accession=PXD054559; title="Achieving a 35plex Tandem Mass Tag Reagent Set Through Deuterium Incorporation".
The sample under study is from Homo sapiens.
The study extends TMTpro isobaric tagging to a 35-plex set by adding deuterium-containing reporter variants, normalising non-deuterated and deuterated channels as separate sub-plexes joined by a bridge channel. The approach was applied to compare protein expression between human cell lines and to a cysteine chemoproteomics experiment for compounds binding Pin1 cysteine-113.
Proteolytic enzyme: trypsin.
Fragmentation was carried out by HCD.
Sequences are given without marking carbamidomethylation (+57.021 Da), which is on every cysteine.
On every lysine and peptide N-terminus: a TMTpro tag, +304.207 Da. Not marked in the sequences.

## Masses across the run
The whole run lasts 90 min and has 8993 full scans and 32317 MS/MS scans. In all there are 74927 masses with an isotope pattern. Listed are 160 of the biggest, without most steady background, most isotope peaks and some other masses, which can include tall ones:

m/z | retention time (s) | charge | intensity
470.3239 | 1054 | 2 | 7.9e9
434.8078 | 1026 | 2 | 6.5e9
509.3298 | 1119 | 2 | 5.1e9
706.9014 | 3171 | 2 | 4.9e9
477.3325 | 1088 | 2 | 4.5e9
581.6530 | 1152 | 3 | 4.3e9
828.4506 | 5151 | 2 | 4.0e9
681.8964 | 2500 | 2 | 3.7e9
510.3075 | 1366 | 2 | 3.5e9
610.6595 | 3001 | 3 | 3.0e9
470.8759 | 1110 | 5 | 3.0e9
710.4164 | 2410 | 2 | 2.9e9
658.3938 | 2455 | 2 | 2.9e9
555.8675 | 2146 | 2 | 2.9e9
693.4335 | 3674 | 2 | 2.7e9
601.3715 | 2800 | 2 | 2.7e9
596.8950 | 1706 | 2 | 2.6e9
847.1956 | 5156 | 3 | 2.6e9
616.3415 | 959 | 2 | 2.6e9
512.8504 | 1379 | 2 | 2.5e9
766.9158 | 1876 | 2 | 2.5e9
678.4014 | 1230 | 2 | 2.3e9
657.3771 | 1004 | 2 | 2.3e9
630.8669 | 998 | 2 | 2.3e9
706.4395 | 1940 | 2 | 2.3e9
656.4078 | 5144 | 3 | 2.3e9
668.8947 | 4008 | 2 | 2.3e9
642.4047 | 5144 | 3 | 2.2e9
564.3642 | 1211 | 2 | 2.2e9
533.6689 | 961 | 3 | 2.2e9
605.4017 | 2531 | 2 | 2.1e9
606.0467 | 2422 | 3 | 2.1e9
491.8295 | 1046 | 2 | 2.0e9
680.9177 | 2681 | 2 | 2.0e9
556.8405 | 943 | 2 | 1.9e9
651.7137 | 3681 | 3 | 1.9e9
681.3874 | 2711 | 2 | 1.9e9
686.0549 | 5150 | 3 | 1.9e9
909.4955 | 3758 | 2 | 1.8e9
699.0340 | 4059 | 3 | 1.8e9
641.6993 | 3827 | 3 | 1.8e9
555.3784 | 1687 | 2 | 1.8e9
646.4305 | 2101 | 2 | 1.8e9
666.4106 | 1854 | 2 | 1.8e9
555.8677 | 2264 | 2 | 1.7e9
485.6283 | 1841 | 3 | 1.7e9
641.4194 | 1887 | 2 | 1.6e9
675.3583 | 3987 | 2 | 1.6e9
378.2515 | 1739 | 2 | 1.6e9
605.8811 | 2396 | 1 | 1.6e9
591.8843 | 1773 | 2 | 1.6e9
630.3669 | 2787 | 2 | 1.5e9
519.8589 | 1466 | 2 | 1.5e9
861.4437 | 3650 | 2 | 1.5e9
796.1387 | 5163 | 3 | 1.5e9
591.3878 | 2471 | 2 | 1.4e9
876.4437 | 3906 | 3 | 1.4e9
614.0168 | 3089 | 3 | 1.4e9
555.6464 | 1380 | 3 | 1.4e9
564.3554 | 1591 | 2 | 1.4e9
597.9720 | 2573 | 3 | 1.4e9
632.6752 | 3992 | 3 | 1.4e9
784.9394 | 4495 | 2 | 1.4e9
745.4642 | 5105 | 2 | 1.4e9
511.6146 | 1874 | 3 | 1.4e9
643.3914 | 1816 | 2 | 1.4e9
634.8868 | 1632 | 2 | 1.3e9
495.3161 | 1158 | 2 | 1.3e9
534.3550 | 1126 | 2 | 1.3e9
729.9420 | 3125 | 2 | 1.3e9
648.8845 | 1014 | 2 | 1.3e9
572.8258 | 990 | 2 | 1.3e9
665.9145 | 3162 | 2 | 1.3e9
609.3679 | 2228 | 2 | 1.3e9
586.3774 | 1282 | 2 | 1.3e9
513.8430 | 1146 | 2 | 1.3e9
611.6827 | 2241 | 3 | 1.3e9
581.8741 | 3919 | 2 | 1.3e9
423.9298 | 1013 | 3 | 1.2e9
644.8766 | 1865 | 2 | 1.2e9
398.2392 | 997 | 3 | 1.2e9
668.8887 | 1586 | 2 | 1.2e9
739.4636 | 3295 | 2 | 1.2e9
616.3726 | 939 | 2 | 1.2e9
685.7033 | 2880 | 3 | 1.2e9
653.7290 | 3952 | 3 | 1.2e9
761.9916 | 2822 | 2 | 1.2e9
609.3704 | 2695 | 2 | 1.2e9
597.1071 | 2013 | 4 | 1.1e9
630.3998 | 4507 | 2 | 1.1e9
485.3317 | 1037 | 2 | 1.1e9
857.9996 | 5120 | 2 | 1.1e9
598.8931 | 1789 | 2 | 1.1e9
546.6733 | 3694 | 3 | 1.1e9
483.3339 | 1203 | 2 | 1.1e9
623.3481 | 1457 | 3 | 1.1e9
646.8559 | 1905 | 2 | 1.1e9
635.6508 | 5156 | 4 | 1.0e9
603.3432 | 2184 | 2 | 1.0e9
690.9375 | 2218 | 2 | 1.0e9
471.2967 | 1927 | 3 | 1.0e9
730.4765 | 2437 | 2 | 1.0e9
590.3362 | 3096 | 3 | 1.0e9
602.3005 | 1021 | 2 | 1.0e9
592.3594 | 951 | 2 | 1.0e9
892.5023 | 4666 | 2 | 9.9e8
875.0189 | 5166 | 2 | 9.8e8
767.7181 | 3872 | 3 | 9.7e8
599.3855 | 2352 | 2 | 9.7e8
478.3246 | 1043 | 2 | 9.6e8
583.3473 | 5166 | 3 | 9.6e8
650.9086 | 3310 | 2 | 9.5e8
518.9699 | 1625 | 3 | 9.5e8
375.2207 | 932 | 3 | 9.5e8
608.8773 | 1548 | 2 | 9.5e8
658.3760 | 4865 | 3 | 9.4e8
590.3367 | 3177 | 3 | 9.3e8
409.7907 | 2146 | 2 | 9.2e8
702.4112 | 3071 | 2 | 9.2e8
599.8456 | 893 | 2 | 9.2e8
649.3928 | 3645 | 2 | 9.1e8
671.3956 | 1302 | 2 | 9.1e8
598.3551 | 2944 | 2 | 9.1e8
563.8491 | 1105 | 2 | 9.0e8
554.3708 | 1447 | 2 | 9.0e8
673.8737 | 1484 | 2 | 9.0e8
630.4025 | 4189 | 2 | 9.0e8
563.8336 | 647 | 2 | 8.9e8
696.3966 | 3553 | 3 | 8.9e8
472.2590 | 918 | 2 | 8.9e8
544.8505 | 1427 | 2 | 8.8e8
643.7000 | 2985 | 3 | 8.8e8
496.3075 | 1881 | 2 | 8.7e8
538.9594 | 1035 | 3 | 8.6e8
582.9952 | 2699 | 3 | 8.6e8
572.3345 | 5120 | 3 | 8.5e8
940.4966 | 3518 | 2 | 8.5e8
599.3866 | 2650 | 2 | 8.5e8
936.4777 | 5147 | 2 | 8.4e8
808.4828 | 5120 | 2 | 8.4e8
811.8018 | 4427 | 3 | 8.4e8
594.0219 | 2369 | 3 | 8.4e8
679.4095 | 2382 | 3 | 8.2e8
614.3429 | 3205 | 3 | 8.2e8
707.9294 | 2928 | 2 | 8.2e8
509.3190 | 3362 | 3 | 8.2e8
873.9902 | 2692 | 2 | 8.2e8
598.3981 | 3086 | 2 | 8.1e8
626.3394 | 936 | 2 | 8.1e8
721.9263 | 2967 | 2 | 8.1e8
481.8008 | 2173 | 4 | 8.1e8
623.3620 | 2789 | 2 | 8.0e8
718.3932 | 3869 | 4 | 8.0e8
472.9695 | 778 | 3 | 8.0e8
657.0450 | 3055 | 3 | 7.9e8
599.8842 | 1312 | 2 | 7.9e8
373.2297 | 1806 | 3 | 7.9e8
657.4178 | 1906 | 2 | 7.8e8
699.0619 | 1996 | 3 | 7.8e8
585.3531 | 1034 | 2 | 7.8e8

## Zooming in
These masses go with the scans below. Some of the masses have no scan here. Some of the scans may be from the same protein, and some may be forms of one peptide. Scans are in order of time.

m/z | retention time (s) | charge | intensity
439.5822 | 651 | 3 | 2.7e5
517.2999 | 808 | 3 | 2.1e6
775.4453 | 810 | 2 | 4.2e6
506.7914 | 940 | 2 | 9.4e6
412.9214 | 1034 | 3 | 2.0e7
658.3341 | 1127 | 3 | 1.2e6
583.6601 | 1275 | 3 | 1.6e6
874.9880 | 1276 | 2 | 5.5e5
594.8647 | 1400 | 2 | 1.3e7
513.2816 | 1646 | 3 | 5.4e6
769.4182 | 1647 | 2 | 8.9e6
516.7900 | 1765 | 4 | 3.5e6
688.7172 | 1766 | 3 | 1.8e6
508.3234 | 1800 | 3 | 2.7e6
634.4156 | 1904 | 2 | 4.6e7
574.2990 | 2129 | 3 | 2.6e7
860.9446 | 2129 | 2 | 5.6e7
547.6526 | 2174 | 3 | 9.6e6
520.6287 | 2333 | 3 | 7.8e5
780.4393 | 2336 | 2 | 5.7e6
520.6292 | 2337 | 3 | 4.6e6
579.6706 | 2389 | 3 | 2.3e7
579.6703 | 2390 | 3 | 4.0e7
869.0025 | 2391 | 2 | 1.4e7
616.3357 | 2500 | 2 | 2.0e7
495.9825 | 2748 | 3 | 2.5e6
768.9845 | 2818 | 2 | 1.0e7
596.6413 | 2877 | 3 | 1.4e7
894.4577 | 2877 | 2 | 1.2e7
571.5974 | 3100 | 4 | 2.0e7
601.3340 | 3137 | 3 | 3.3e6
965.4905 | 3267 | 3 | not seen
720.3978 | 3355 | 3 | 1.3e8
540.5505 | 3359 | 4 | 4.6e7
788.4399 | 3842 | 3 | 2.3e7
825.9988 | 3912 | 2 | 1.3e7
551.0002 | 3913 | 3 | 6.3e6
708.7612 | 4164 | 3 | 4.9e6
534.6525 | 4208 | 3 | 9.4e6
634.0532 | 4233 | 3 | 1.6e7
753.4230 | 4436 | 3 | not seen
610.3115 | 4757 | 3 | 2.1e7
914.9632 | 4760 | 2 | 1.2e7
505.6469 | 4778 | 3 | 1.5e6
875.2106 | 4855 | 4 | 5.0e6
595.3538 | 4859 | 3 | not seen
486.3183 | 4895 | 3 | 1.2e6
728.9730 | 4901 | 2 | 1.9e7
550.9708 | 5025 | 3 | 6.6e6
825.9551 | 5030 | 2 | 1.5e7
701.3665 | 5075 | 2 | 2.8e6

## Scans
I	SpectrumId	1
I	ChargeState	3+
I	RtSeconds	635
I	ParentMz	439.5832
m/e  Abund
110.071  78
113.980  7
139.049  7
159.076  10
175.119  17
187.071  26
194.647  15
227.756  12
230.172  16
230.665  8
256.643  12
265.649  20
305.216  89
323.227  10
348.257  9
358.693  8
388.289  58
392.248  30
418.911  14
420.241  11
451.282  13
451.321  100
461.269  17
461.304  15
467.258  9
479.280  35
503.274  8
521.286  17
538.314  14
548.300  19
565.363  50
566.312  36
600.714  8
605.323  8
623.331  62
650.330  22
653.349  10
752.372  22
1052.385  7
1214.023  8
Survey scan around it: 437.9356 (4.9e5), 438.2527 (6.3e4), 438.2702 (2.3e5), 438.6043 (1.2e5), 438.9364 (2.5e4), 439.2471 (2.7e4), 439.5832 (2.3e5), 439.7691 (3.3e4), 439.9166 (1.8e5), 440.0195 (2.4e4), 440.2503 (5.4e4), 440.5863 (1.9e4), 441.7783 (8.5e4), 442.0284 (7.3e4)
Best candidate: SSSGENK
Conf.: 0.99
Explained peaks:
- 159.08: int(GE-CO)
- 187.07: int(GE)
- 305.22: cleaved tag
- 392.25: b1
- 451.28: a2
- 451.32: y1
- 461.27: b2-H2O
- 479.28: b2
- 538.31: a3
- 548.30: b3-H2O
- 565.36: y2
- 566.31: b3
- 605.32: b4-H2O
- 623.33: b4
- 752.37: b5

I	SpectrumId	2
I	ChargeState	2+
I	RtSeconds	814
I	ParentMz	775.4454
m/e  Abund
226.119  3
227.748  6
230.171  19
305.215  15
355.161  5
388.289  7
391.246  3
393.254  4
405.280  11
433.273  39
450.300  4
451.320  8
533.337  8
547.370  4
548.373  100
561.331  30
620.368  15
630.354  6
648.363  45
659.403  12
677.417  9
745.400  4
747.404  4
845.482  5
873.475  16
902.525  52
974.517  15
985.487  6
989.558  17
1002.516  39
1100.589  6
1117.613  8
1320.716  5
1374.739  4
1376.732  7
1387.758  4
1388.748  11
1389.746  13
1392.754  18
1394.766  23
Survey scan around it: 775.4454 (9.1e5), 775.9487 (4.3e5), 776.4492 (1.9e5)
Best candidate: QQSPQEPK
Conf.: 0.99
Explained peaks:
- 226.12: int(PQ)
- 305.22: cleaved tag
- 355.16: int(PQE)
- 405.28: a1
- 433.27: b1
- 451.32: y1
- 533.34: a2
- 548.37: y2
- 561.33: b2
- 620.37: a3
- 630.35: b3-H2O
- 648.36: b3
- 659.40: y3-H2O
- 677.42: y3
- 845.48: a5
- 873.48: b5
- 902.53: y5
- 974.52: a6
- 985.49: b6-NH3
- 989.56: y6
- 1002.52: b6
- 1100.59: y7-NH3
- 1117.61: y7

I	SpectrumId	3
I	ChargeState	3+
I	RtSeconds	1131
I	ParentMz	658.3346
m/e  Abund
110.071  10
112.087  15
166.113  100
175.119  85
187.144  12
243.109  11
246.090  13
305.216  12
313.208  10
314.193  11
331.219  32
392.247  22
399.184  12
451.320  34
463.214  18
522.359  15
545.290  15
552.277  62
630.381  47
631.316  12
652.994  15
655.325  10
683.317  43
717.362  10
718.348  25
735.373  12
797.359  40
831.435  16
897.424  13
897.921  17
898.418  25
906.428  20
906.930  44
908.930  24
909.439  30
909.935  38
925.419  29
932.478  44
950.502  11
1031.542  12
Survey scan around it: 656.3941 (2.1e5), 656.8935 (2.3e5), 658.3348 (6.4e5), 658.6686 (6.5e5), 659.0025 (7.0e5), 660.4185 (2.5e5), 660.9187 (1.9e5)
Best candidate: SCMNQVTISTTDRR
Conf.: 0.99
Explained peaks:
- 112.09: imm. R-NH3
- 166.11: y2^2
- 175.12: y1
- 243.11: int(NQ)
- 246.09: int(MN)
- 305.22: cleaved tag
- 313.21: y2-H2O
- 314.19: y2-NH3
- 331.22: y2
- 392.25: b1
- 552.28: b2
- 631.32: y5-NH3
- 655.33: a3
- 683.32: b3
- 717.36: y6-H2O
- 718.35: y6-NH3
- 735.37: y6
- 797.36: b4
- 831.44: y7-NH3
- 897.42: a5
- 925.42: b5
- 932.48: y8-NH3
- 1031.54: y9-NH3

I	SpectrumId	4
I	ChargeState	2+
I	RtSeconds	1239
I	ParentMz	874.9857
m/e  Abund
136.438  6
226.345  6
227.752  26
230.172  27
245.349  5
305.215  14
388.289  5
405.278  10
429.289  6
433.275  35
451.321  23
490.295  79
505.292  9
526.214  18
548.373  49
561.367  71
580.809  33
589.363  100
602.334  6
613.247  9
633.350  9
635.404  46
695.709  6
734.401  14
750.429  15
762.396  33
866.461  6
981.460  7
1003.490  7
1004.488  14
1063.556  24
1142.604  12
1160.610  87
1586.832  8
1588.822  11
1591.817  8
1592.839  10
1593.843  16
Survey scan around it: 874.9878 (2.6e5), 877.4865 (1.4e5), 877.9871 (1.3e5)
Best candidate: QGVPPTDDSPK
Conf.: 0.99
Explained peaks:
- 305.22: cleaved tag
- 405.28: a1
- 433.28: b1
- 451.32: y1
- 490.30: b2
- 526.21: int(PPTDD)
- 548.37: y2
- 561.37: a3
- 580.81: y8^2
- 589.36: b3
- 613.25: int(PPTDDS)
- 635.40: y3
- 750.43: y4
- 1063.56: y7
- 1142.60: y8-H2O
- 1160.61: y8

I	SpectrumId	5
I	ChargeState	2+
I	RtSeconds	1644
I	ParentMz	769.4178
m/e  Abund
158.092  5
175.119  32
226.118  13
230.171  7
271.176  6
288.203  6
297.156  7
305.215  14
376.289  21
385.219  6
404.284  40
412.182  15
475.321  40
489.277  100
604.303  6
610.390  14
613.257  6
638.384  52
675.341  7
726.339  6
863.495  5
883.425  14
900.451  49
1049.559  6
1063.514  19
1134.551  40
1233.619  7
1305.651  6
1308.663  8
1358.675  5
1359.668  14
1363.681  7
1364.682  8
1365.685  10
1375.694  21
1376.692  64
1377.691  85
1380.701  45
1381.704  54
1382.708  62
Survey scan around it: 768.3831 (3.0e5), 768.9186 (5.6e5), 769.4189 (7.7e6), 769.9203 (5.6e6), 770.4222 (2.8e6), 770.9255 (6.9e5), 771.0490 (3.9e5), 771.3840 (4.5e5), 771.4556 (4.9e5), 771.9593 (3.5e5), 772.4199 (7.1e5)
Best candidate: VAYPQADSNLR
Conf.: 0.99
Explained peaks:
- 158.09: y1-NH3
- 175.12: y1
- 226.12: int(PQ)
- 271.18: y2-NH3
- 288.20: y2
- 297.16: int(PQA)
- 305.22: cleaved tag
- 376.29: a1
- 385.22: y3-NH3
- 404.28: b1
- 412.18: int(PQAD)
- 475.32: b2
- 489.28: y4
- 604.30: y5
- 610.39: a3
- 613.26: int(PQADSN)
- 638.38: b3
- 675.34: y6
- 863.50: b5
- 883.43: y8-NH3
- 900.45: y8
- 1049.56: b7
- 1063.51: y9
- 1134.55: y10

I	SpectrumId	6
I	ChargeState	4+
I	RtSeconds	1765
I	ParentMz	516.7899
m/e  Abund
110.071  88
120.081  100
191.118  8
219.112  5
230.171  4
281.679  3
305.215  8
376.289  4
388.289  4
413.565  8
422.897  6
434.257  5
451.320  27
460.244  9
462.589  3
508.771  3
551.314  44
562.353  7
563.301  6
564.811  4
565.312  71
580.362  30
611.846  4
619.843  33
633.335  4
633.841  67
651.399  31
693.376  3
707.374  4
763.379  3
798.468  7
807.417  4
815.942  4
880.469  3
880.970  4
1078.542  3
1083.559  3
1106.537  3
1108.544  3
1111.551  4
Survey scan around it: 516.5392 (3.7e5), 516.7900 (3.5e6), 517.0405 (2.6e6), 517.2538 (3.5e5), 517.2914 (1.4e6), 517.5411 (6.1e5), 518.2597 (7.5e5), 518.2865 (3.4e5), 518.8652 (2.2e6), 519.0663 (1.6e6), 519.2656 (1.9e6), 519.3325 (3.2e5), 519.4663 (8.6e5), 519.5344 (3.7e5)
Best candidate: EEAERPLHFAEK
Conf.: 0.99
Explained peaks:
- 110.07: imm. H
- 120.08: imm. F
- 191.12: int(FA-CO)
- 219.11: int(FA)
- 281.68: y2-H2O^2
- 305.22: cleaved tag
- 422.90: b8^3
- 434.26: b1
- 451.32: y1
- 460.24: b5^2
- 508.77: b6^2
- 562.35: y2-H2O
- 563.30: b2
- 565.31: b7^2
- 580.36: y2
- 633.84: b8^2
- 651.40: y3
- 707.37: b9^2
- 763.38: b4
- 798.47: y4
- 807.42: b11^2
- 815.94: y11^2

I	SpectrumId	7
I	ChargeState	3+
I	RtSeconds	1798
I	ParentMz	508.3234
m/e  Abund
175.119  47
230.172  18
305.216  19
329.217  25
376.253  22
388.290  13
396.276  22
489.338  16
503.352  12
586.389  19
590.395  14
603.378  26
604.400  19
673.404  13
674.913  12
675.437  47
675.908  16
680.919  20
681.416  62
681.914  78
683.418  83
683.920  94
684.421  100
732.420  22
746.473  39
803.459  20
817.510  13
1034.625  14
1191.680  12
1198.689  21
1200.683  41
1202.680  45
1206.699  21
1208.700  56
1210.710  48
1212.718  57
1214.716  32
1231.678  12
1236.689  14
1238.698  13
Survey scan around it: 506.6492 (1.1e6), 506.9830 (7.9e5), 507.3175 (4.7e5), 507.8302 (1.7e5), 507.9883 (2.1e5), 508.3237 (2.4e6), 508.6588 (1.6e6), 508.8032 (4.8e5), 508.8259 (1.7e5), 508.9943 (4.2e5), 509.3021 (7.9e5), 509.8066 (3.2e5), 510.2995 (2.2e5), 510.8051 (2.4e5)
Best candidate: LANEAKIR
Conf.: 0.90
Explained peaks:
- 175.12: y1
- 305.22: cleaved tag
- 396.28: y4^2
- 489.34: b2
- 603.38: b3
- 732.42: b4
- 803.46: b5
- 1034.63: y6

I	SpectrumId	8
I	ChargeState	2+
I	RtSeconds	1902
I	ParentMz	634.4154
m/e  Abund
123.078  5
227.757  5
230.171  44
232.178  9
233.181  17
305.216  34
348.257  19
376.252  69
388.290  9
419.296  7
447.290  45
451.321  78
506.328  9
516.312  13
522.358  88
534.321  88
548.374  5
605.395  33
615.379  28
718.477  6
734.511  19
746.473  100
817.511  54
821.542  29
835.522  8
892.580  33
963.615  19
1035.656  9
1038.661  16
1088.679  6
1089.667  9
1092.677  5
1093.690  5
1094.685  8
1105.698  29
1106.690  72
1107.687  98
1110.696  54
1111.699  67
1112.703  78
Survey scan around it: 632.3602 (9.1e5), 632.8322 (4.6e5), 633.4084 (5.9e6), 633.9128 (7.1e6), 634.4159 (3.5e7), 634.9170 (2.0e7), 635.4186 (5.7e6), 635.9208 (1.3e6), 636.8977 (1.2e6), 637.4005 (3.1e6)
Best candidate: AASVIAK
Conf.: 0.95
Explained peaks:
- 305.22: cleaved tag
- 348.26: a1
- 376.25: b1
- 419.30: a2
- 447.29: b2
- 451.32: y1
- 506.33: a3
- 516.31: b3-H2O
- 522.36: y2
- 534.32: b3
- 615.38: b4-H2O
- 718.48: a5
- 734.51: y4
- 746.47: b5
- 817.51: b6
- 821.54: y5
- 892.58: y6

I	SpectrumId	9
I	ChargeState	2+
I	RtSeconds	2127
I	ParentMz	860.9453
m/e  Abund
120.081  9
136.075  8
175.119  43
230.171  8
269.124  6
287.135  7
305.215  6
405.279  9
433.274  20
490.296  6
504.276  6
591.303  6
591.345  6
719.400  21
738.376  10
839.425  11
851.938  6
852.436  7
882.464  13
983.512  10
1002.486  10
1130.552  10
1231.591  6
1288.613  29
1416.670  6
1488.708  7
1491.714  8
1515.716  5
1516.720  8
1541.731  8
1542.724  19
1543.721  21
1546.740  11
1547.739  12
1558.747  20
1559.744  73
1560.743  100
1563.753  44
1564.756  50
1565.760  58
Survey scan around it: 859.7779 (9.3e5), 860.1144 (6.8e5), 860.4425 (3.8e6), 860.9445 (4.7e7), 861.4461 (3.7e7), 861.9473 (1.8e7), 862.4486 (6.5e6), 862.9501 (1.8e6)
Best candidate: QGTQYTFSSIER
Conf.: 0.99
Explained peaks:
- 120.08: imm. F
- 136.08: imm. Y
- 175.12: y1
- 287.14: y2-NH3
- 305.22: cleaved tag
- 405.28: a1
- 433.27: b1
- 490.30: b2
- 504.28: y4
- 591.30: y5
- 591.35: b3
- 719.40: b4
- 738.38: y6
- 839.43: y7
- 851.94: precursor-H2O^2
- 852.44: precursor-NH3^2
- 882.46: b5
- 983.51: b6
- 1002.49: y8
- 1130.55: y9
- 1231.59: y10
- 1288.61: y11

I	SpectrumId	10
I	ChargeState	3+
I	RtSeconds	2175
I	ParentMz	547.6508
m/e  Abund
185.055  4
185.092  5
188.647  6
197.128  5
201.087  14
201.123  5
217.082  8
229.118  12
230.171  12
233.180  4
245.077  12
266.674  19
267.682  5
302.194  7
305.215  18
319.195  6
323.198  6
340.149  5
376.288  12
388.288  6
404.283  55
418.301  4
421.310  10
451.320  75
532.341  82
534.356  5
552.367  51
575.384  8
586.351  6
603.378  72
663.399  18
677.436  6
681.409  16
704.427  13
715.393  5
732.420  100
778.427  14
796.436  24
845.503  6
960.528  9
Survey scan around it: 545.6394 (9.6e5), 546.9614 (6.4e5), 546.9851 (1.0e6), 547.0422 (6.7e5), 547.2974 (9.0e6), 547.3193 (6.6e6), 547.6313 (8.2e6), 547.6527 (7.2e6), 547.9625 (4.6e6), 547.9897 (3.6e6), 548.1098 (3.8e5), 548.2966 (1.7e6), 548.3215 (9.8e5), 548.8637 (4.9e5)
Best candidate: VQAELDETK
Conf.: 0.99
Explained peaks:
- 201.09: int(AE)
- 201.12: int(LD-CO)
- 217.08: int(DE-CO)
- 229.12: int(LD)
- 245.08: int(DE)
- 267.68: y2-H2O^2
- 305.22: cleaved tag
- 376.29: a1
- 404.28: b1
- 451.32: y1
- 532.34: b2
- 534.36: y2-H2O
- 552.37: y2
- 575.38: a3
- 586.35: b3-NH3
- 603.38: b3
- 663.40: y3-H2O
- 681.41: y3
- 704.43: a4
- 715.39: b4-NH3
- 732.42: b4
- 778.43: y4-H2O
- 796.44: y4
- 845.50: b5
- 960.53: b6

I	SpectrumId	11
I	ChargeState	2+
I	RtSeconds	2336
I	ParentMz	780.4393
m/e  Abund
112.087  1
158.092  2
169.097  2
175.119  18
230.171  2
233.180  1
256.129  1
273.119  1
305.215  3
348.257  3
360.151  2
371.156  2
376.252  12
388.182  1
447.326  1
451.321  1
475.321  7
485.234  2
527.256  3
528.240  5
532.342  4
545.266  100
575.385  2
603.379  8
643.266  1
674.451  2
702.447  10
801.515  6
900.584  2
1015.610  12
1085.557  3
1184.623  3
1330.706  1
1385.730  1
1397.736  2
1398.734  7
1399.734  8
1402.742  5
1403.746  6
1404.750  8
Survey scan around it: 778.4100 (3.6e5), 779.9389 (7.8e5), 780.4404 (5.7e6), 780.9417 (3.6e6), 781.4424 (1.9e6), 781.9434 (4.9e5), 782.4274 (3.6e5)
Best candidate: AVGAVVVDPASDR
Conf.: 0.99
Explained peaks:
- 112.09: imm. R-NH3
- 158.09: y1-NH3
- 169.10: int(PA)
- 175.12: y1
- 256.13: int(PAS)
- 273.12: y2-NH3
- 305.22: cleaved tag
- 348.26: a1
- 360.15: y3-NH3
- 371.16: int(DPAS)
- 376.25: b1
- 447.33: a2
- 475.32: b2
- 527.26: y5-H2O
- 528.24: y5-NH3
- 532.34: b3
- 545.27: y5
- 575.39: a4
- 603.38: b4
- 643.27: y6-NH3
- 674.45: a5
- 702.45: b5
- 801.52: b6
- 900.58: b7
- 1015.61: b8
- 1085.56: y11
- 1184.62: y12

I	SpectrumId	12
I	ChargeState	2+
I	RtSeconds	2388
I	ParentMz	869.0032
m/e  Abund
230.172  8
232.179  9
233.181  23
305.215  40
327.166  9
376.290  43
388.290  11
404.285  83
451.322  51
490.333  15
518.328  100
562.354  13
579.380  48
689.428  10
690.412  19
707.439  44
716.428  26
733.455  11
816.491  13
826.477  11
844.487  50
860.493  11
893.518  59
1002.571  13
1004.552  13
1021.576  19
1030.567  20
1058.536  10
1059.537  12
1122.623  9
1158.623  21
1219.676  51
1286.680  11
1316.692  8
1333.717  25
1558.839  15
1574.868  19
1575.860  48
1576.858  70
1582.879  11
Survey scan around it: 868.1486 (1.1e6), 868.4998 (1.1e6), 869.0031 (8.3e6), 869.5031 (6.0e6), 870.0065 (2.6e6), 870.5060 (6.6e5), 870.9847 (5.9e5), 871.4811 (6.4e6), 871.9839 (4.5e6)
Best candidate: VNPTQWQQK
Conf.: 0.99
Explained peaks:
- 305.22: cleaved tag
- 327.17: int(PTQ)
- 376.29: a1
- 404.29: b1
- 451.32: y1
- 490.33: a2
- 518.33: b2
- 562.35: y2-NH3
- 579.38: y2
- 689.43: y3-H2O
- 690.41: y3-NH3
- 707.44: y3
- 716.43: b4
- 816.49: a5
- 826.48: b5-H2O
- 844.49: b5
- 860.49: precursor-NH3^2
- 893.52: y4
- 1002.57: a6
- 1004.55: y5-NH3
- 1021.58: y5
- 1030.57: b6
- 1122.62: y6
- 1158.62: b7
- 1219.68: y7
- 1286.68: b8
- 1316.69: y8-NH3
- 1333.72: y8

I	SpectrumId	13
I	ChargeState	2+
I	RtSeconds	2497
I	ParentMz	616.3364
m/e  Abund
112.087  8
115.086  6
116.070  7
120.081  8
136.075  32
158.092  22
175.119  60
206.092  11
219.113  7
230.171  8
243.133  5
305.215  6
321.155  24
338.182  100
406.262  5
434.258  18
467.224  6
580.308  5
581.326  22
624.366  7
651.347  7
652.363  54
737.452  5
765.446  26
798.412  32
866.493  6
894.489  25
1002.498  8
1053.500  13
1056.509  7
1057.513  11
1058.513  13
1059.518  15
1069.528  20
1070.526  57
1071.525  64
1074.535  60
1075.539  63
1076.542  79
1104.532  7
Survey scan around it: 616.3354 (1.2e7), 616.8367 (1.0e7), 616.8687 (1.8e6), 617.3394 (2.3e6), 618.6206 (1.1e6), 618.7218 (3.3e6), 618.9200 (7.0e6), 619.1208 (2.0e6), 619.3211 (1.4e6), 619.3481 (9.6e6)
Best candidate: EFALEYR
Conf.: 0.99
Explained peaks:
- 112.09: imm. R-NH3
- 120.08: imm. F
- 136.08: imm. Y
- 158.09: y1-NH3
- 175.12: y1
- 219.11: int(FA)
- 243.13: int(LE)
- 305.22: cleaved tag
- 321.16: y2-NH3
- 338.18: y2
- 406.26: a1
- 434.26: b1
- 467.22: y3
- 580.31: y4
- 581.33: b2
- 624.37: a3
- 651.35: y5
- 652.36: b3
- 737.45: a4
- 765.45: b4
- 798.41: y6
- 866.49: a5
- 894.49: b5

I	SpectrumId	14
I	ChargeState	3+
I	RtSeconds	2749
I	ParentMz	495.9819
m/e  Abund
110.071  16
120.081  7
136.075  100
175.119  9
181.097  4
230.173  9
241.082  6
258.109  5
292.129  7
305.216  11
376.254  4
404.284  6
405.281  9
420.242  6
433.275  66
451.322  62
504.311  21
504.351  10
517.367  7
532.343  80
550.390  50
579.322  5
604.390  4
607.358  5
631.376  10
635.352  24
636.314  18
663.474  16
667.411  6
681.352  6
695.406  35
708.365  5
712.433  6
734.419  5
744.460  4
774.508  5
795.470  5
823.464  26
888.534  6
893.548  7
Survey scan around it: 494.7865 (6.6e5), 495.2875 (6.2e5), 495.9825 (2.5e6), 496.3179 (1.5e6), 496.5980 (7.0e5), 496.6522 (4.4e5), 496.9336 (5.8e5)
Best candidate: QVYQIVK
Conf.: 0.99
Explained peaks:
- 136.08: imm. Y
- 292.13: int(YQ)
- 305.22: cleaved tag
- 405.28: a1
- 433.28: b1
- 451.32: y1
- 504.35: a2
- 532.34: b2
- 550.39: y2
- 663.47: y3
- 667.41: a3
- 695.41: b3
- 774.51: y4-NH3
- 795.47: a4
- 823.46: b4

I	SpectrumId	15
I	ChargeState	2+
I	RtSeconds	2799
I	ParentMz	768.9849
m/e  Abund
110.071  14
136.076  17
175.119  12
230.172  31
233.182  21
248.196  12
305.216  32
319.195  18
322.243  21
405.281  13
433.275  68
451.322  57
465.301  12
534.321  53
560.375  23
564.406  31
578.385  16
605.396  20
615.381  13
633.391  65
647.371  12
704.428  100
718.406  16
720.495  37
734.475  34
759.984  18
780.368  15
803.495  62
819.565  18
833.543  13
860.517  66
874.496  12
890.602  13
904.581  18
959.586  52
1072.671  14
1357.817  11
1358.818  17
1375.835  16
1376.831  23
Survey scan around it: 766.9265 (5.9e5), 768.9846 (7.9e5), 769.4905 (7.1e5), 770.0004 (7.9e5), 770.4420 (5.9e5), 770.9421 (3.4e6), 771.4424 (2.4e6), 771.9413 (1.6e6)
Best candidate: NEVAVLRK
Conf.: 0.90
Explained peaks:
- 305.22: cleaved tag
- 451.32: y1
- 647.37: b3
- 718.41: b4
- 720.50: y3
- 759.98: precursor-H2O^2
- 819.57: y4
- 890.60: y5

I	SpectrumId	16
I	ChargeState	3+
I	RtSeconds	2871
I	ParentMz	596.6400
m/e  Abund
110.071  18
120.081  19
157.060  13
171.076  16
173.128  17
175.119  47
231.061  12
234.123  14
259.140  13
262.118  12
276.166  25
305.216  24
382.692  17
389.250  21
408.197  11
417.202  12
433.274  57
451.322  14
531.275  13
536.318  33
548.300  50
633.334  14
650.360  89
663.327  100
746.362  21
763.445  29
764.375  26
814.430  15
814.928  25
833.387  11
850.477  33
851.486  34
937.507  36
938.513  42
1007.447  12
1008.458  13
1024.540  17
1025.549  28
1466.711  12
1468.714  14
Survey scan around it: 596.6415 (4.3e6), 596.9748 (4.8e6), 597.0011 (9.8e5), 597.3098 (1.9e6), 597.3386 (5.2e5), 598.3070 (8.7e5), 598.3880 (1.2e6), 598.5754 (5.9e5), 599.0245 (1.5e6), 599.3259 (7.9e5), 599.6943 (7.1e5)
Best candidate: QDDTSSSINFLTR
Conf.: 0.99
Explained peaks:
- 120.08: imm. F
- 175.12: y1
- 231.06: int(DD)
- 234.12: int(NF-CO)
- 259.14: y2-NH3
- 262.12: int(NF)
- 276.17: y2
- 305.22: cleaved tag
- 389.25: y3
- 433.27: b1
- 531.28: b2-NH3
- 536.32: y4
- 548.30: b2
- 633.33: y5-NH3
- 650.36: y5
- 663.33: b3
- 746.36: b4-H2O
- 763.45: y6
- 764.38: b4
- 850.48: y7
- 851.49: y7 isotope
- 937.51: y8
- 938.51: y8 isotope
- 1024.54: y9

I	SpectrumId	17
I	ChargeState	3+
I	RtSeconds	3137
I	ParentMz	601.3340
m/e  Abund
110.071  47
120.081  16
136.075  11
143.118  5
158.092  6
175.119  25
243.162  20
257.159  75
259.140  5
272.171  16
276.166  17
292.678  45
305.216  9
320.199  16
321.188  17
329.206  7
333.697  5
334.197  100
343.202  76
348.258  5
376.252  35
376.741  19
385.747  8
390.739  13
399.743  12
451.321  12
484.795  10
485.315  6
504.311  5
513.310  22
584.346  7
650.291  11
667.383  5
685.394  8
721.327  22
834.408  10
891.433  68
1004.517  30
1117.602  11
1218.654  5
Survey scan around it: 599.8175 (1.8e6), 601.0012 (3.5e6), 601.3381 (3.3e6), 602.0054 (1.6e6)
Best candidate: AHATLLGLANMETR
Conf.: 0.99
Explained peaks:
- 110.07: imm. H
- 158.09: y1-NH3
- 175.12: y1
- 257.16: b2^2
- 259.14: y2-NH3
- 276.17: y2
- 292.68: b3^2
- 305.22: cleaved tag
- 334.20: b4-H2O^2
- 343.20: b4^2
- 348.26: a1
- 376.25: b1
- 390.74: b5-H2O^2
- 399.74: b5^2
- 484.80: b7^2
- 485.32: a2
- 513.31: b2
- 584.35: b3
- 650.29: y5
- 667.38: b4-H2O
- 685.39: b4
- 721.33: y6
- 834.41: y7
- 891.43: y8
- 1004.52: y9
- 1117.60: y10
- 1218.65: y11

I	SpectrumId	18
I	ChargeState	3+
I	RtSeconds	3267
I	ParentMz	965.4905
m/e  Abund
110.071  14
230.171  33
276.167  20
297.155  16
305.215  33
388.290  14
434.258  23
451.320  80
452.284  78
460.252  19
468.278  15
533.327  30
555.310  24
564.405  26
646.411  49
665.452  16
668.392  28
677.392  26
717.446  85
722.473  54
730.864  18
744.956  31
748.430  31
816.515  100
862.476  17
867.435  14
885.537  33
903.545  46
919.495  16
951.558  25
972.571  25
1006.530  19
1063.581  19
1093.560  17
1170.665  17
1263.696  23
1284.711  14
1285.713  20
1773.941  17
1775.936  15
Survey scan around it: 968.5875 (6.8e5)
Best candidate: FPGAANGSSCGSAAAGGPTSYGTLK
Conf.: 0.99
Explained peaks:
- 297.16: int(PGAA)
- 305.22: cleaved tag
- 451.32: y1
- 452.28: b1
- 564.41: y2
- 665.45: y3
- 677.39: b4
- 722.47: y4
- 748.43: b5
- 862.48: b6
- 885.54: y5
- 919.50: b7
- 972.57: y6
- 1006.53: b8
- 1093.56: b9
- 1170.67: y8
- 1284.71: y10
- 1285.71: y10 isotope

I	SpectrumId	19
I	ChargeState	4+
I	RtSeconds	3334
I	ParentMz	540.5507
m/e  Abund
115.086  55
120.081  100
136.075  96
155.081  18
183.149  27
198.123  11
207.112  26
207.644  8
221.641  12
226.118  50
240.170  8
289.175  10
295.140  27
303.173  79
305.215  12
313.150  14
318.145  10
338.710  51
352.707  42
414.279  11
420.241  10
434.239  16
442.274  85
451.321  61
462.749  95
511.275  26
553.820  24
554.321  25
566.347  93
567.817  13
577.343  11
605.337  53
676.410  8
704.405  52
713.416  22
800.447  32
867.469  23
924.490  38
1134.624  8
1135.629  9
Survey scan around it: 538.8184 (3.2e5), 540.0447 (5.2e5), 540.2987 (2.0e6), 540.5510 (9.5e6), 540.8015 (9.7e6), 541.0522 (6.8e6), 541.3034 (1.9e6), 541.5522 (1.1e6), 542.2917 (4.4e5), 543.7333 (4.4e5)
Best candidate: HYVYGPLPQSFDK
Conf.: 0.99
Explained peaks:
- 120.08: imm. F
- 136.08: imm. Y
- 155.08: int(GP)
- 198.12: int(PQ-CO)
- 221.64: b1^2
- 226.12: int(PQ)
- 295.14: int(PQS-H2O)
- 303.17: b2^2
- 305.22: cleaved tag
- 313.15: int(PQS)
- 318.15: int(YGP)
- 352.71: b3^2
- 414.28: a1
- 434.24: b4^2
- 442.27: b1
- 451.32: y1
- 462.75: b5^2
- 511.28: b6^2
- 566.35: y2
- 567.82: b7^2
- 577.34: a2
- 605.34: b2
- 676.41: a3
- 704.41: b3
- 713.42: y3
- 800.45: y4
- 867.47: b4
- 924.49: b5
- 1134.62: b7
- 1135.63: b7 isotope

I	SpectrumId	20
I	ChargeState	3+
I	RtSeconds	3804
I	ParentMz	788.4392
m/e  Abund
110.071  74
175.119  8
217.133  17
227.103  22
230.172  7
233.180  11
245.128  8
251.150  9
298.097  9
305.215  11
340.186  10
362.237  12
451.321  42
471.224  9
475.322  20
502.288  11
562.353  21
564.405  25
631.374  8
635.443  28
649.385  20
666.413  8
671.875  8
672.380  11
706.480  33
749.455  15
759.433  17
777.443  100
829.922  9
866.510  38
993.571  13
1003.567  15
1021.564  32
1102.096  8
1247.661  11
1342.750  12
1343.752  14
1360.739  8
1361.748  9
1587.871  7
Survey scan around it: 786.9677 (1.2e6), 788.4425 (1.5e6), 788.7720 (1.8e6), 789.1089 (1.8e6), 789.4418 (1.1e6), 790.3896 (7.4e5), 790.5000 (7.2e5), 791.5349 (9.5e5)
Best candidate: GISSQPFPELHCAALK
Conf.: 0.99
Explained peaks:
- 110.07: imm. H
- 217.13: int(PF-CO)
- 227.10: int(PE)
- 245.13: int(PF)
- 251.15: int(LH)
- 298.10: int(HC)
- 305.22: cleaved tag
- 340.19: int(PEL)
- 362.24: b1
- 451.32: y1
- 471.22: int(PFPE)
- 475.32: b2
- 502.29: y6^2
- 562.35: b3
- 564.41: y2
- 631.37: b4-H2O
- 635.44: y3
- 649.39: b4
- 671.88: y9^2
- 672.38: y9^2 isotope
- 706.48: y4
- 759.43: b5-H2O
- 777.44: b5
- 866.51: y5
- 993.57: a7
- 1003.57: y6
- 1021.56: b7
- 1247.66: b9
- 1342.75: y9
- 1343.75: y9 isotope
- 1360.74: b10
- 1361.75: b10 isotope

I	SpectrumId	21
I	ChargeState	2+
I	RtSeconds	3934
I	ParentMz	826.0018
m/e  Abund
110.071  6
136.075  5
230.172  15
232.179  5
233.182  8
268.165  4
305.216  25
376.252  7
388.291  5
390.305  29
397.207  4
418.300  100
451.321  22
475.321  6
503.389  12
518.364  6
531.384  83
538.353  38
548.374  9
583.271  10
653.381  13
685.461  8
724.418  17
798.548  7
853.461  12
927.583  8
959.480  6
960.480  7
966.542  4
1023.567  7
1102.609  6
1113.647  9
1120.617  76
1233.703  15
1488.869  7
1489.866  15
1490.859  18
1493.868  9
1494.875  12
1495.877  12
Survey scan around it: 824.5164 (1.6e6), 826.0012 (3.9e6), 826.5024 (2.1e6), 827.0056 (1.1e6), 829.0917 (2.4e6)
Best candidate: LLPGLEADSK
Conf.: 0.99
Explained peaks:
- 268.17: int(LPG)
- 305.22: cleaved tag
- 390.31: a1
- 397.21: int(PGLE)
- 418.30: b1
- 451.32: y1
- 503.39: a2
- 531.38: b2
- 538.35: y2
- 583.27: int(PGLEAD)
- 653.38: y3
- 685.46: b4
- 724.42: y4
- 798.55: b5
- 853.46: y5
- 927.58: b6
- 966.54: y6
- 1023.57: y7
- 1102.61: y8-H2O
- 1113.65: b8
- 1120.62: y8
- 1233.70: y9

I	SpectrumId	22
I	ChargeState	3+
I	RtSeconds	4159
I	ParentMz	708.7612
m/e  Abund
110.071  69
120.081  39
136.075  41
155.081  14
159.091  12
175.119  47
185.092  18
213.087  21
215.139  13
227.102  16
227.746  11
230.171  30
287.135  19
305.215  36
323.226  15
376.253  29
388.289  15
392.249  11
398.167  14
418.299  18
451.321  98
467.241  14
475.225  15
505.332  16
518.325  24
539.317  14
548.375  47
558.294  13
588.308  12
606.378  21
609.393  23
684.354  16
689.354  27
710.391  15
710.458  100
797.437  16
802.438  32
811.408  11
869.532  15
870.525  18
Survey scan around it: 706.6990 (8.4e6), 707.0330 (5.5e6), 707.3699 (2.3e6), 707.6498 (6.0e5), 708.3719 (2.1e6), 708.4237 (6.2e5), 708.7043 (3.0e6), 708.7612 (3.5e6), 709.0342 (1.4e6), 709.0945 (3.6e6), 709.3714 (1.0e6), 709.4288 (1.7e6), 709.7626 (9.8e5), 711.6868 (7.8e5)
Best candidate: none found

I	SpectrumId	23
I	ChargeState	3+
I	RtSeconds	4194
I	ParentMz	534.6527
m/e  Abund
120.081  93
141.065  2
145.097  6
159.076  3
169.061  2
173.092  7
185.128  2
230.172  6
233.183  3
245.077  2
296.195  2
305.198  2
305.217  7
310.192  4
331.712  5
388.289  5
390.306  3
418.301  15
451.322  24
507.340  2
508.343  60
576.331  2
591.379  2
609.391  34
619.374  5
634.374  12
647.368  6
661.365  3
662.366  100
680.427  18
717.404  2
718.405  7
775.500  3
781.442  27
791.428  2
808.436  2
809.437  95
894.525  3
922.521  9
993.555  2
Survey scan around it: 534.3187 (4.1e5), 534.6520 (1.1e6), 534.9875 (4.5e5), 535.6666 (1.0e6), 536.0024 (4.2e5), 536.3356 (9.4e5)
Best candidate: IDEFLATGK
Conf.: 0.99
Explained peaks:
- 120.08: imm. F
- 141.07: int(TG-H2O)
- 145.10: int(AT-CO)
- 159.08: int(TG)
- 173.09: int(AT)
- 185.13: int(LA)
- 245.08: int(DE)
- 296.20: y3-H2O^2
- 305.20: y3^2
- 305.22: cleaved tag
- 331.71: y4-H2O^2
- 390.31: a1
- 418.30: b1
- 451.32: y1
- 508.34: y2
- 591.38: y3-H2O
- 609.39: y3
- 634.37: a3
- 662.37: b3
- 680.43: y4
- 775.50: y5-H2O
- 781.44: a4
- 791.43: b4-H2O
- 809.44: b4
- 894.53: a5
- 922.52: b5
- 993.56: b6

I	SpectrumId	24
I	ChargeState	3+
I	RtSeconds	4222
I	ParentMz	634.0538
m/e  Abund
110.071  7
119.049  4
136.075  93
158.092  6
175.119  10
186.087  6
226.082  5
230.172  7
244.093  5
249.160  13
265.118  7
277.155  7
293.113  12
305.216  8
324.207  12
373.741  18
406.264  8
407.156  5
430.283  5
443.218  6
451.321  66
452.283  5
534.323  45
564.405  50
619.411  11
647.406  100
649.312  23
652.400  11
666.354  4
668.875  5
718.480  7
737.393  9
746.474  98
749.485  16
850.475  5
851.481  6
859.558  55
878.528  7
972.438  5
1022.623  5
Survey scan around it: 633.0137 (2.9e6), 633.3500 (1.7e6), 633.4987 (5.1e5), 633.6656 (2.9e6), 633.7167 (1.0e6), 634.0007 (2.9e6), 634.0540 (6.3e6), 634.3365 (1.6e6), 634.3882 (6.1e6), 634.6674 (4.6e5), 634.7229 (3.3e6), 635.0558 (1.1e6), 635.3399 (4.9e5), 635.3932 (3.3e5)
Best candidate: TQLVLYENALK
Conf.: 0.99
Explained peaks:
- 136.08: imm. Y
- 158.09: int(NA-CO)
- 186.09: int(NA)
- 226.08: int(EN-H2O)
- 244.09: int(EN)
- 249.16: int(LY-CO)
- 265.12: int(YE-CO)
- 277.16: int(LY)
- 293.11: int(YE)
- 305.22: cleaved tag
- 406.26: b1
- 407.16: int(YEN)
- 451.32: y1
- 534.32: b2
- 564.41: y2
- 619.41: a3
- 647.41: b3
- 718.48: a4
- 746.47: b4
- 749.49: y4
- 859.56: b5
- 878.53: y5
- 1022.62: b6

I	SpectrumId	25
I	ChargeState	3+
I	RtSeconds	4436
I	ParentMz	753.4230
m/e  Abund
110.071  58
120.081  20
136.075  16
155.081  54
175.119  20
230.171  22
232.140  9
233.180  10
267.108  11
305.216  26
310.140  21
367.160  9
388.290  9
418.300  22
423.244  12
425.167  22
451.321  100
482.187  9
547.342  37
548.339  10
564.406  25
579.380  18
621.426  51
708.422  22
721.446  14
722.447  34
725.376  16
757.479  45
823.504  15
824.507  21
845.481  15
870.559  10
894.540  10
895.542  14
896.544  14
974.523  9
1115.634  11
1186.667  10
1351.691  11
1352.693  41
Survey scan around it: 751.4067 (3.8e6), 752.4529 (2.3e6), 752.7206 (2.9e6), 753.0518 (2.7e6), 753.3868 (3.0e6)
Best candidate: LEPIIEDAVEHEQK
Conf.: 0.99
Explained peaks:
- 110.07: imm. H
- 305.22: cleaved tag
- 418.30: b1
- 423.24: y4^2
- 451.32: y1
- 547.34: b2
- 579.38: y2
- 708.42: y3
- 757.48: b4
- 845.48: y4
- 870.56: b5
- 974.52: y5

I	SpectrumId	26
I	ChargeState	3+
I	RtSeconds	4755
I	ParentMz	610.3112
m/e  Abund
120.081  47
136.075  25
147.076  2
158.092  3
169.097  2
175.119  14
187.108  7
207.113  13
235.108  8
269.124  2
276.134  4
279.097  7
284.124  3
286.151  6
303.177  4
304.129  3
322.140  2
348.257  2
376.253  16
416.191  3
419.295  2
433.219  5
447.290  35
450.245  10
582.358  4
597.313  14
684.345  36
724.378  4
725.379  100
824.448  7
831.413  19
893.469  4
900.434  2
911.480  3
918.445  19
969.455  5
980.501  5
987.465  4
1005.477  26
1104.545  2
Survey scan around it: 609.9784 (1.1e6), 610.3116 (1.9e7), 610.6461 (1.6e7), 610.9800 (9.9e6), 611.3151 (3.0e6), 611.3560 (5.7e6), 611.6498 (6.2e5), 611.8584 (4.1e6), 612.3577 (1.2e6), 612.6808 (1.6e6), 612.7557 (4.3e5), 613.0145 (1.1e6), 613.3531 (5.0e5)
Best candidate: AAYDVSSFSFFQR
Conf.: 0.99
Explained peaks:
- 120.08: imm. F
- 136.08: imm. Y
- 158.09: y1-NH3
- 169.10: int(VS-H2O)
- 175.12: y1
- 187.11: int(VS)
- 207.11: int(AY-CO)
- 235.11: int(AY)
- 276.13: int(FQ)
- 279.10: int(YD)
- 286.15: y2-NH3
- 303.18: y2
- 304.13: int(SSF-H2O)
- 322.14: int(SSF)
- 348.26: a1
- 376.25: b1
- 419.30: a2
- 433.22: y3-NH3
- 447.29: b2
- 450.25: y3
- 582.36: a3
- 597.31: y4
- 684.35: y5
- 725.38: b4
- 824.45: b5
- 831.41: y6
- 893.47: b6-H2O
- 900.43: y7-H2O
- 911.48: b6
- 918.45: y7
- 980.50: b7-H2O
- 987.47: y8-H2O
- 1005.48: y8
- 1104.55: y9

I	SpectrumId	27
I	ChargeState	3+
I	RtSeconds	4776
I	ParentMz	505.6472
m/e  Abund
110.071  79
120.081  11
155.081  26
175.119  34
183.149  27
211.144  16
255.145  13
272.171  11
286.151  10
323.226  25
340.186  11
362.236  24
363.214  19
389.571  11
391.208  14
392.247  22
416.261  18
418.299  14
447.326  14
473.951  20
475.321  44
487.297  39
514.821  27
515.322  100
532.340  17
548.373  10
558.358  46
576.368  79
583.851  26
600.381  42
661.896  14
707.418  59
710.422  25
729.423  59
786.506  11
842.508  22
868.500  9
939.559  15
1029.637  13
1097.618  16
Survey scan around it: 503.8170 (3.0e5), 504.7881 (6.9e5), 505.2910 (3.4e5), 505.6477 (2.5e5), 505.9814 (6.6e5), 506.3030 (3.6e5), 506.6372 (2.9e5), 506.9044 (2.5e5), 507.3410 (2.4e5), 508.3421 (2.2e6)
Best candidate: GLTPLELALQR
Conf.: 0.99
Explained peaks:
- 175.12: y1
- 183.15: int(PL-CO)
- 211.14: int(PL)
- 286.15: y2-NH3
- 340.19: int(PLE)
- 362.24: b1
- 416.26: y3
- 447.33: a2
- 475.32: b2
- 487.30: y4
- 548.37: a3
- 558.36: b3-H2O
- 576.37: b3
- 600.38: y5
- 729.42: y6
- 786.51: b5
- 842.51: y7
- 939.56: y8

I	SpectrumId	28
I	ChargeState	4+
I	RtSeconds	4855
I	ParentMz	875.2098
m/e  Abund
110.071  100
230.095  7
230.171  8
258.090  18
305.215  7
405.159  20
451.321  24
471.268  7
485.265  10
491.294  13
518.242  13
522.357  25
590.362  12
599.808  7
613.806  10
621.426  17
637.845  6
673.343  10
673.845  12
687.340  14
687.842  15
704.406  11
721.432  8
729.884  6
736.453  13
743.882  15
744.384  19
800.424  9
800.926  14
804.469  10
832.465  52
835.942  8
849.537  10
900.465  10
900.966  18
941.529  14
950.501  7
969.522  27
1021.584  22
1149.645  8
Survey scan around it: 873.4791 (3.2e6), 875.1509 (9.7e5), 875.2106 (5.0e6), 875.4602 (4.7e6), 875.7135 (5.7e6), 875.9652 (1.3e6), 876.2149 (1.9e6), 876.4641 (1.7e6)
Best candidate: WVGGQHPCFIIAEIGQNHQGDLDVAK
Conf.: 0.99
Explained peaks:
- 110.07: imm. H
- 230.10: int(PC-CO)
- 258.09: int(PC)
- 305.22: cleaved tag
- 405.16: int(PCF)
- 451.32: y1
- 485.27: b6^2
- 491.29: b1
- 518.24: int(PCFI)
- 522.36: y2
- 590.36: b2
- 613.81: b8^2
- 621.43: y3
- 687.34: b9^2
- 687.84: b9^2 isotope
- 704.41: b4
- 736.45: y4
- 743.88: b10^2
- 744.38: b10^2 isotope
- 800.42: b11^2
- 800.93: b11^2 isotope
- 804.47: a5
- 832.47: b5
- 835.94: b12^2
- 849.54: y5
- 900.47: b13^2
- 900.97: b13^2 isotope
- 941.53: a6
- 969.52: b6
- 1021.58: y7
- 1149.65: y8

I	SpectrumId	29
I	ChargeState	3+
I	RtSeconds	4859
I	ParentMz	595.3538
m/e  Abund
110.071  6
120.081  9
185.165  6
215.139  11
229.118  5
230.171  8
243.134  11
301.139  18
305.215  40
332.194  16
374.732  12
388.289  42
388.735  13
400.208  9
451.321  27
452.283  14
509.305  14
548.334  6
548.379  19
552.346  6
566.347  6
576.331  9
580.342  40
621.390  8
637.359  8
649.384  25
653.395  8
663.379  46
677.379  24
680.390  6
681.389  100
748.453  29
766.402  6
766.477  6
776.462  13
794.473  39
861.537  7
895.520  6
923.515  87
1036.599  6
Best candidate: FGATLEIVT(-h2o)DK
Conf.: 0.80
Also possible: FGATLEIVTD(-h2o)K [0.10]
The fragments leave the site open.
Explained peaks (top candidate):
- 120.08: imm. F
- 215.14: int(TL)
- 243.13: int(LE)
- 305.22: cleaved tag
- 374.73: y4^2
- 451.32: y1
- 452.28: b1
- 509.31: b2
- 548.33: y2-H2O
- 566.35: y2
- 580.34: b3
- 649.38: y3
- 653.40: a4
- 663.38: b4-H2O
- 681.39: b4
- 748.45: y4
- 766.48: a5
- 776.46: b5-H2O
- 794.47: b5
- 861.54: y5
- 895.52: a6
- 923.52: b6
- 1036.60: b7

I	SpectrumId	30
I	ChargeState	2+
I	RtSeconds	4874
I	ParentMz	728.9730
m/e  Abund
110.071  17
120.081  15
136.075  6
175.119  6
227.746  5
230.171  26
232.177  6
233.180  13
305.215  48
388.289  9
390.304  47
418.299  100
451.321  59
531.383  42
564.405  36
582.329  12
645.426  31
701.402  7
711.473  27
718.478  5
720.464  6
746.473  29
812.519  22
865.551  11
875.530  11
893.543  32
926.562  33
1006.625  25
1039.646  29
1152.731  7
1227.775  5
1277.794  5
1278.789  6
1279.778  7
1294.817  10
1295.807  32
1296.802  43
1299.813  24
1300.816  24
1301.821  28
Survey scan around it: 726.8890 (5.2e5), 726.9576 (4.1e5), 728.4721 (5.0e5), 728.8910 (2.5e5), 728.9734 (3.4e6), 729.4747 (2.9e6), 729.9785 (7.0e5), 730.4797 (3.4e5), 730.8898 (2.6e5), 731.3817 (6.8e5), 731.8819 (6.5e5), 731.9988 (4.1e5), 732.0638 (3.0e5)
Best candidate: IINTFLK
Conf.: 0.99
Explained peaks:
- 120.08: imm. F
- 305.22: cleaved tag
- 390.30: a1
- 418.30: b1
- 451.32: y1
- 531.38: b2
- 564.41: y2
- 645.43: b3
- 711.47: y3
- 718.48: a4
- 720.46: precursor-NH3^2
- 746.47: b4
- 812.52: y4
- 865.55: a5
- 875.53: b5-H2O
- 893.54: b5
- 926.56: y5
- 1006.63: b6
- 1039.65: y6

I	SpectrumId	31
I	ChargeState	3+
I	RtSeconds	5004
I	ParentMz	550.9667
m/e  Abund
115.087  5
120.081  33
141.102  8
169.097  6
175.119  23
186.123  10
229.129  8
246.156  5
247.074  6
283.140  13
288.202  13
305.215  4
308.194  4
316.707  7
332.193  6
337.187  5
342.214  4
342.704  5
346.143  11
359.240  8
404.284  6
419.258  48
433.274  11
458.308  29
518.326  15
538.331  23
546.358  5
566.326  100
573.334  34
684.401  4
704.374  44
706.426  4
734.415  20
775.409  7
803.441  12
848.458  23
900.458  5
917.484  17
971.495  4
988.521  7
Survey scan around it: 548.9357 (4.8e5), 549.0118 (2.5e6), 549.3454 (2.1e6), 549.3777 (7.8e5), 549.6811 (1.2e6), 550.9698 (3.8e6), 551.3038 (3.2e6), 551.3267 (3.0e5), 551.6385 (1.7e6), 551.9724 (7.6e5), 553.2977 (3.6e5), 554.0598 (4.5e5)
Best candidate: NFPANVMDVIAR
Conf.: 0.90
Explained peaks:
- 120.08: imm. F
- 141.10: int(PA-CO)
- 169.10: int(PA)
- 175.12: y1
- 229.13: y2-NH3
- 246.16: y2
- 247.07: int(MD)
- 283.14: int(PAN)
- 305.22: cleaved tag
- 342.21: y3-NH3
- 346.14: int(VMD)
- 359.24: y3
- 419.26: b1
- 458.31: y4
- 538.33: a2
- 566.33: b2
- 573.33: y5
- 704.37: y6
- 734.42: b4
- 803.44: y7
- 848.46: b5
- 900.46: y8-NH3
- 917.48: y8
- 971.50: y9-NH3
- 988.52: y9

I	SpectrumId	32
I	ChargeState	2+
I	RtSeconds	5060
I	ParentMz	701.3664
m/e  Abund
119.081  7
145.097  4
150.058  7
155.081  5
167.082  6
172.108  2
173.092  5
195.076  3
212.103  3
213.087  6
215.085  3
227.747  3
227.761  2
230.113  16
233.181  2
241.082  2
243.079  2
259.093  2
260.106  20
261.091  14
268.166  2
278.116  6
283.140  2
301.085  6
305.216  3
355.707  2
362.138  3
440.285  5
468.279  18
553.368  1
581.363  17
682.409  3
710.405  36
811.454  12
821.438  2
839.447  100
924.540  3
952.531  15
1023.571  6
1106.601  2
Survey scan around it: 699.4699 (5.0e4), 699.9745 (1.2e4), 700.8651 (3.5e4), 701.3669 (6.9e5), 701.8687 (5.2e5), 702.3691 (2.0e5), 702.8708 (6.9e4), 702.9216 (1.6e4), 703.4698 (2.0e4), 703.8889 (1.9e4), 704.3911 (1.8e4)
Best candidate: YLEEIATQM
Conf.: 0.99
Explained peaks:
- 145.10: int(AT-CO)
- 150.06: y1
- 155.08: int(AT-H2O)
- 173.09: int(AT)
- 212.10: int(TQ-H2O)
- 230.11: int(TQ)
- 241.08: int(EE-H2O)
- 259.09: int(EE)
- 260.11: y2-H2O
- 261.09: y2-NH3
- 278.12: y2
- 305.22: cleaved tag
- 362.14: y3-NH3
- 440.29: a1
- 468.28: b1
- 553.37: a2
- 581.36: b2
- 682.41: a3
- 710.41: b3
- 811.45: a4
- 821.44: b4-H2O
- 839.45: b4
- 924.54: a5
- 952.53: b5
- 1023.57: b6
- 1106.60: b7-H2O

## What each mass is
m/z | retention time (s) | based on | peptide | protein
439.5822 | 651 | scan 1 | SSSGENK | SSRP1 (or a close relative)
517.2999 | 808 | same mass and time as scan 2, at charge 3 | QQSPQEPK | LIMA1
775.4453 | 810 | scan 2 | QQSPQEPK | LIMA1
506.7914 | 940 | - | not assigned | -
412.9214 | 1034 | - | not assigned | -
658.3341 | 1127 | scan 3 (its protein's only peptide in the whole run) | SCMNQVTISTTDRR | CHEK1 (rests on one peptide)
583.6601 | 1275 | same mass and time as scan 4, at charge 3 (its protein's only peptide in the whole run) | QGVPPTDDSPK | AARS2 (rests on one peptide)
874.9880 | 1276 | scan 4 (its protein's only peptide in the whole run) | QGVPPTDDSPK | AARS2 (rests on one peptide)
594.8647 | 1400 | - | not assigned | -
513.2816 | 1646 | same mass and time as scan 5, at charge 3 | VAYPQADSNLR | NUP133
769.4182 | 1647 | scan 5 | VAYPQADSNLR | NUP133
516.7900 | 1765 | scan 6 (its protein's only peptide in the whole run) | EEAERPLHFAEK | ARAP1 (rests on one peptide)
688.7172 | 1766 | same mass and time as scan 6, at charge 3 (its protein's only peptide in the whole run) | EEAERPLHFAEK | ARAP1 (rests on one peptide)
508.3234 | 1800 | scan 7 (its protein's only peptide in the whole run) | LANEAKIR | MROH2A (rests on one peptide)
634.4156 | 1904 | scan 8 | AASVIAK | POLB
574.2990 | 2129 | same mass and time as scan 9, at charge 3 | QGTQYTFSSIER | SSRP1
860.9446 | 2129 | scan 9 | QGTQYTFSSIER | SSRP1
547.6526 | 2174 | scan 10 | VQAELDETK | YKT6
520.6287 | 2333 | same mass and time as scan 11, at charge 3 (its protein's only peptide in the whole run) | AVGAVVVDPASDR | ADAT3 (rests on one peptide)
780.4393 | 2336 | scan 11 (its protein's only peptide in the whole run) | AVGAVVVDPASDR | ADAT3 (rests on one peptide)
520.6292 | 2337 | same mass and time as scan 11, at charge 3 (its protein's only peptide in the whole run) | AVGAVVVDPASDR | ADAT3 (rests on one peptide)
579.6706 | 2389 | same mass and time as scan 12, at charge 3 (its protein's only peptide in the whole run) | VNPTQWQQK | DCBLD2 (rests on one peptide)
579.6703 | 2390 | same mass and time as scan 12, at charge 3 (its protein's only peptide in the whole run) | VNPTQWQQK | DCBLD2 (rests on one peptide)
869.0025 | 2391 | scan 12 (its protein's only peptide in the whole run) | VNPTQWQQK | DCBLD2 (rests on one peptide)
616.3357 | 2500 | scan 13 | EFALEYR | FHOD1 (or a close relative)
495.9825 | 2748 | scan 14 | QVYQIVK | NANS
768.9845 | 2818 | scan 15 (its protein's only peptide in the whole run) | NEVAVLRK | RAF1 (rests on one peptide)
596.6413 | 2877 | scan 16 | QDDTSSSINFLTR | POLB
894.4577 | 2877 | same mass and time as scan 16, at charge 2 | QDDTSSSINFLTR | POLB
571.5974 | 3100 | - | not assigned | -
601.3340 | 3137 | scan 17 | AHATLLGLANMETR | NUP133
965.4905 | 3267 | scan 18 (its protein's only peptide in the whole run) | FPGAANGSSCGSAAAGGPTSYGTLK | ZFP36L2 (rests on one peptide)
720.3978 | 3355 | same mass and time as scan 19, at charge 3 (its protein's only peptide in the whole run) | HYVYGPLPQSFDK | COX4I1 (rests on one peptide)
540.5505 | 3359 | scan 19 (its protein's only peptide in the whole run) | HYVYGPLPQSFDK | COX4I1 (rests on one peptide)
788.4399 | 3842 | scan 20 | GISSQPFPELHCAALK | PSMD5
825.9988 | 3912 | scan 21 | LLPGLEADSK | DNAAF5
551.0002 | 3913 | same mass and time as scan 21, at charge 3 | LLPGLEADSK | DNAAF5
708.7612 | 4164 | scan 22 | not assigned | -
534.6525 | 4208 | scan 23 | IDEFLATGK | POLB
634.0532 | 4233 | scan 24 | TQLVLYENALK | FHOD1
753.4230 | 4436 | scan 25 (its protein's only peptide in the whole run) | LEPIIEDAVEHEQK | UBP1 (rests on one peptide)
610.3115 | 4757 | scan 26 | AAYDVSSFSFFQR | YKT6
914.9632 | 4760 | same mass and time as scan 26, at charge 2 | AAYDVSSFSFFQR | YKT6
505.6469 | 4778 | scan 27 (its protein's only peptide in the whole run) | GLTPLELALQR | CDKN2D (rests on one peptide)
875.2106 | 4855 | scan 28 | WVGGQHPCFIIAEIGQNHQGDLDVAK | NANS
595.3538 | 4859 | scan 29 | FGATLEIVT(-h2o)DK (site uncertain) | ETF1
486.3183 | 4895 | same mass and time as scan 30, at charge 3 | IINTFLK | DNAAF5
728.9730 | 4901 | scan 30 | IINTFLK | DNAAF5
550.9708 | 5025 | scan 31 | NFPANVMDVIAR | DDX5
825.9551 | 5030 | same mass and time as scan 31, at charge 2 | NFPANVMDVIAR | DDX5
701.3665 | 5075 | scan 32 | YLEEIATQM | PFKP

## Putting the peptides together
- Scans 1 and 9: 2 peptides of FACT complex subunit SSRP1 (SSRP1, Q08945). These scans cover residues 397-408 and 671-677 of its 709 residues. 1 of the peptides could also come from a close relative.
- Scans 5 and 17: 2 peptides of Nuclear pore complex protein Nup133 (NUP133, Q8WUM0). These scans cover residues 788-798 and 949-962 of its 1156 residues.
- Scans 8, 16 and 23: 3 peptides of DNA polymerase beta (POLB, P06746). These scans cover residues 42-48, 73-81 and 90-102 of its 335 residues.
- Scans 10 and 26: 2 peptides of Synaptobrevin homolog YKT6 (YKT6, O15498). These scans cover residues 21-33 and 142-150 of its 198 residues.
- Scans 13 and 24: 2 peptides of FH1/FH2 domain-containing protein 1 (FHOD1, Q9Y613). These scans cover residues 325-335 and 982-988 of its 1164 residues. 1 of the peptides could also come from a close relative.
- Scans 14 and 28: 2 peptides of N-acetylneuraminate-9-phosphate synthase (NANS, Q9NR45). These scans cover residues 12-37 and 167-173 of its 359 residues.
- Scans 21 and 30: 2 peptides of Dynein axonemal assembly factor 5 (DNAAF5, Q86Y56). These scans cover residues 34-43 and 724-730 of its 855 residues.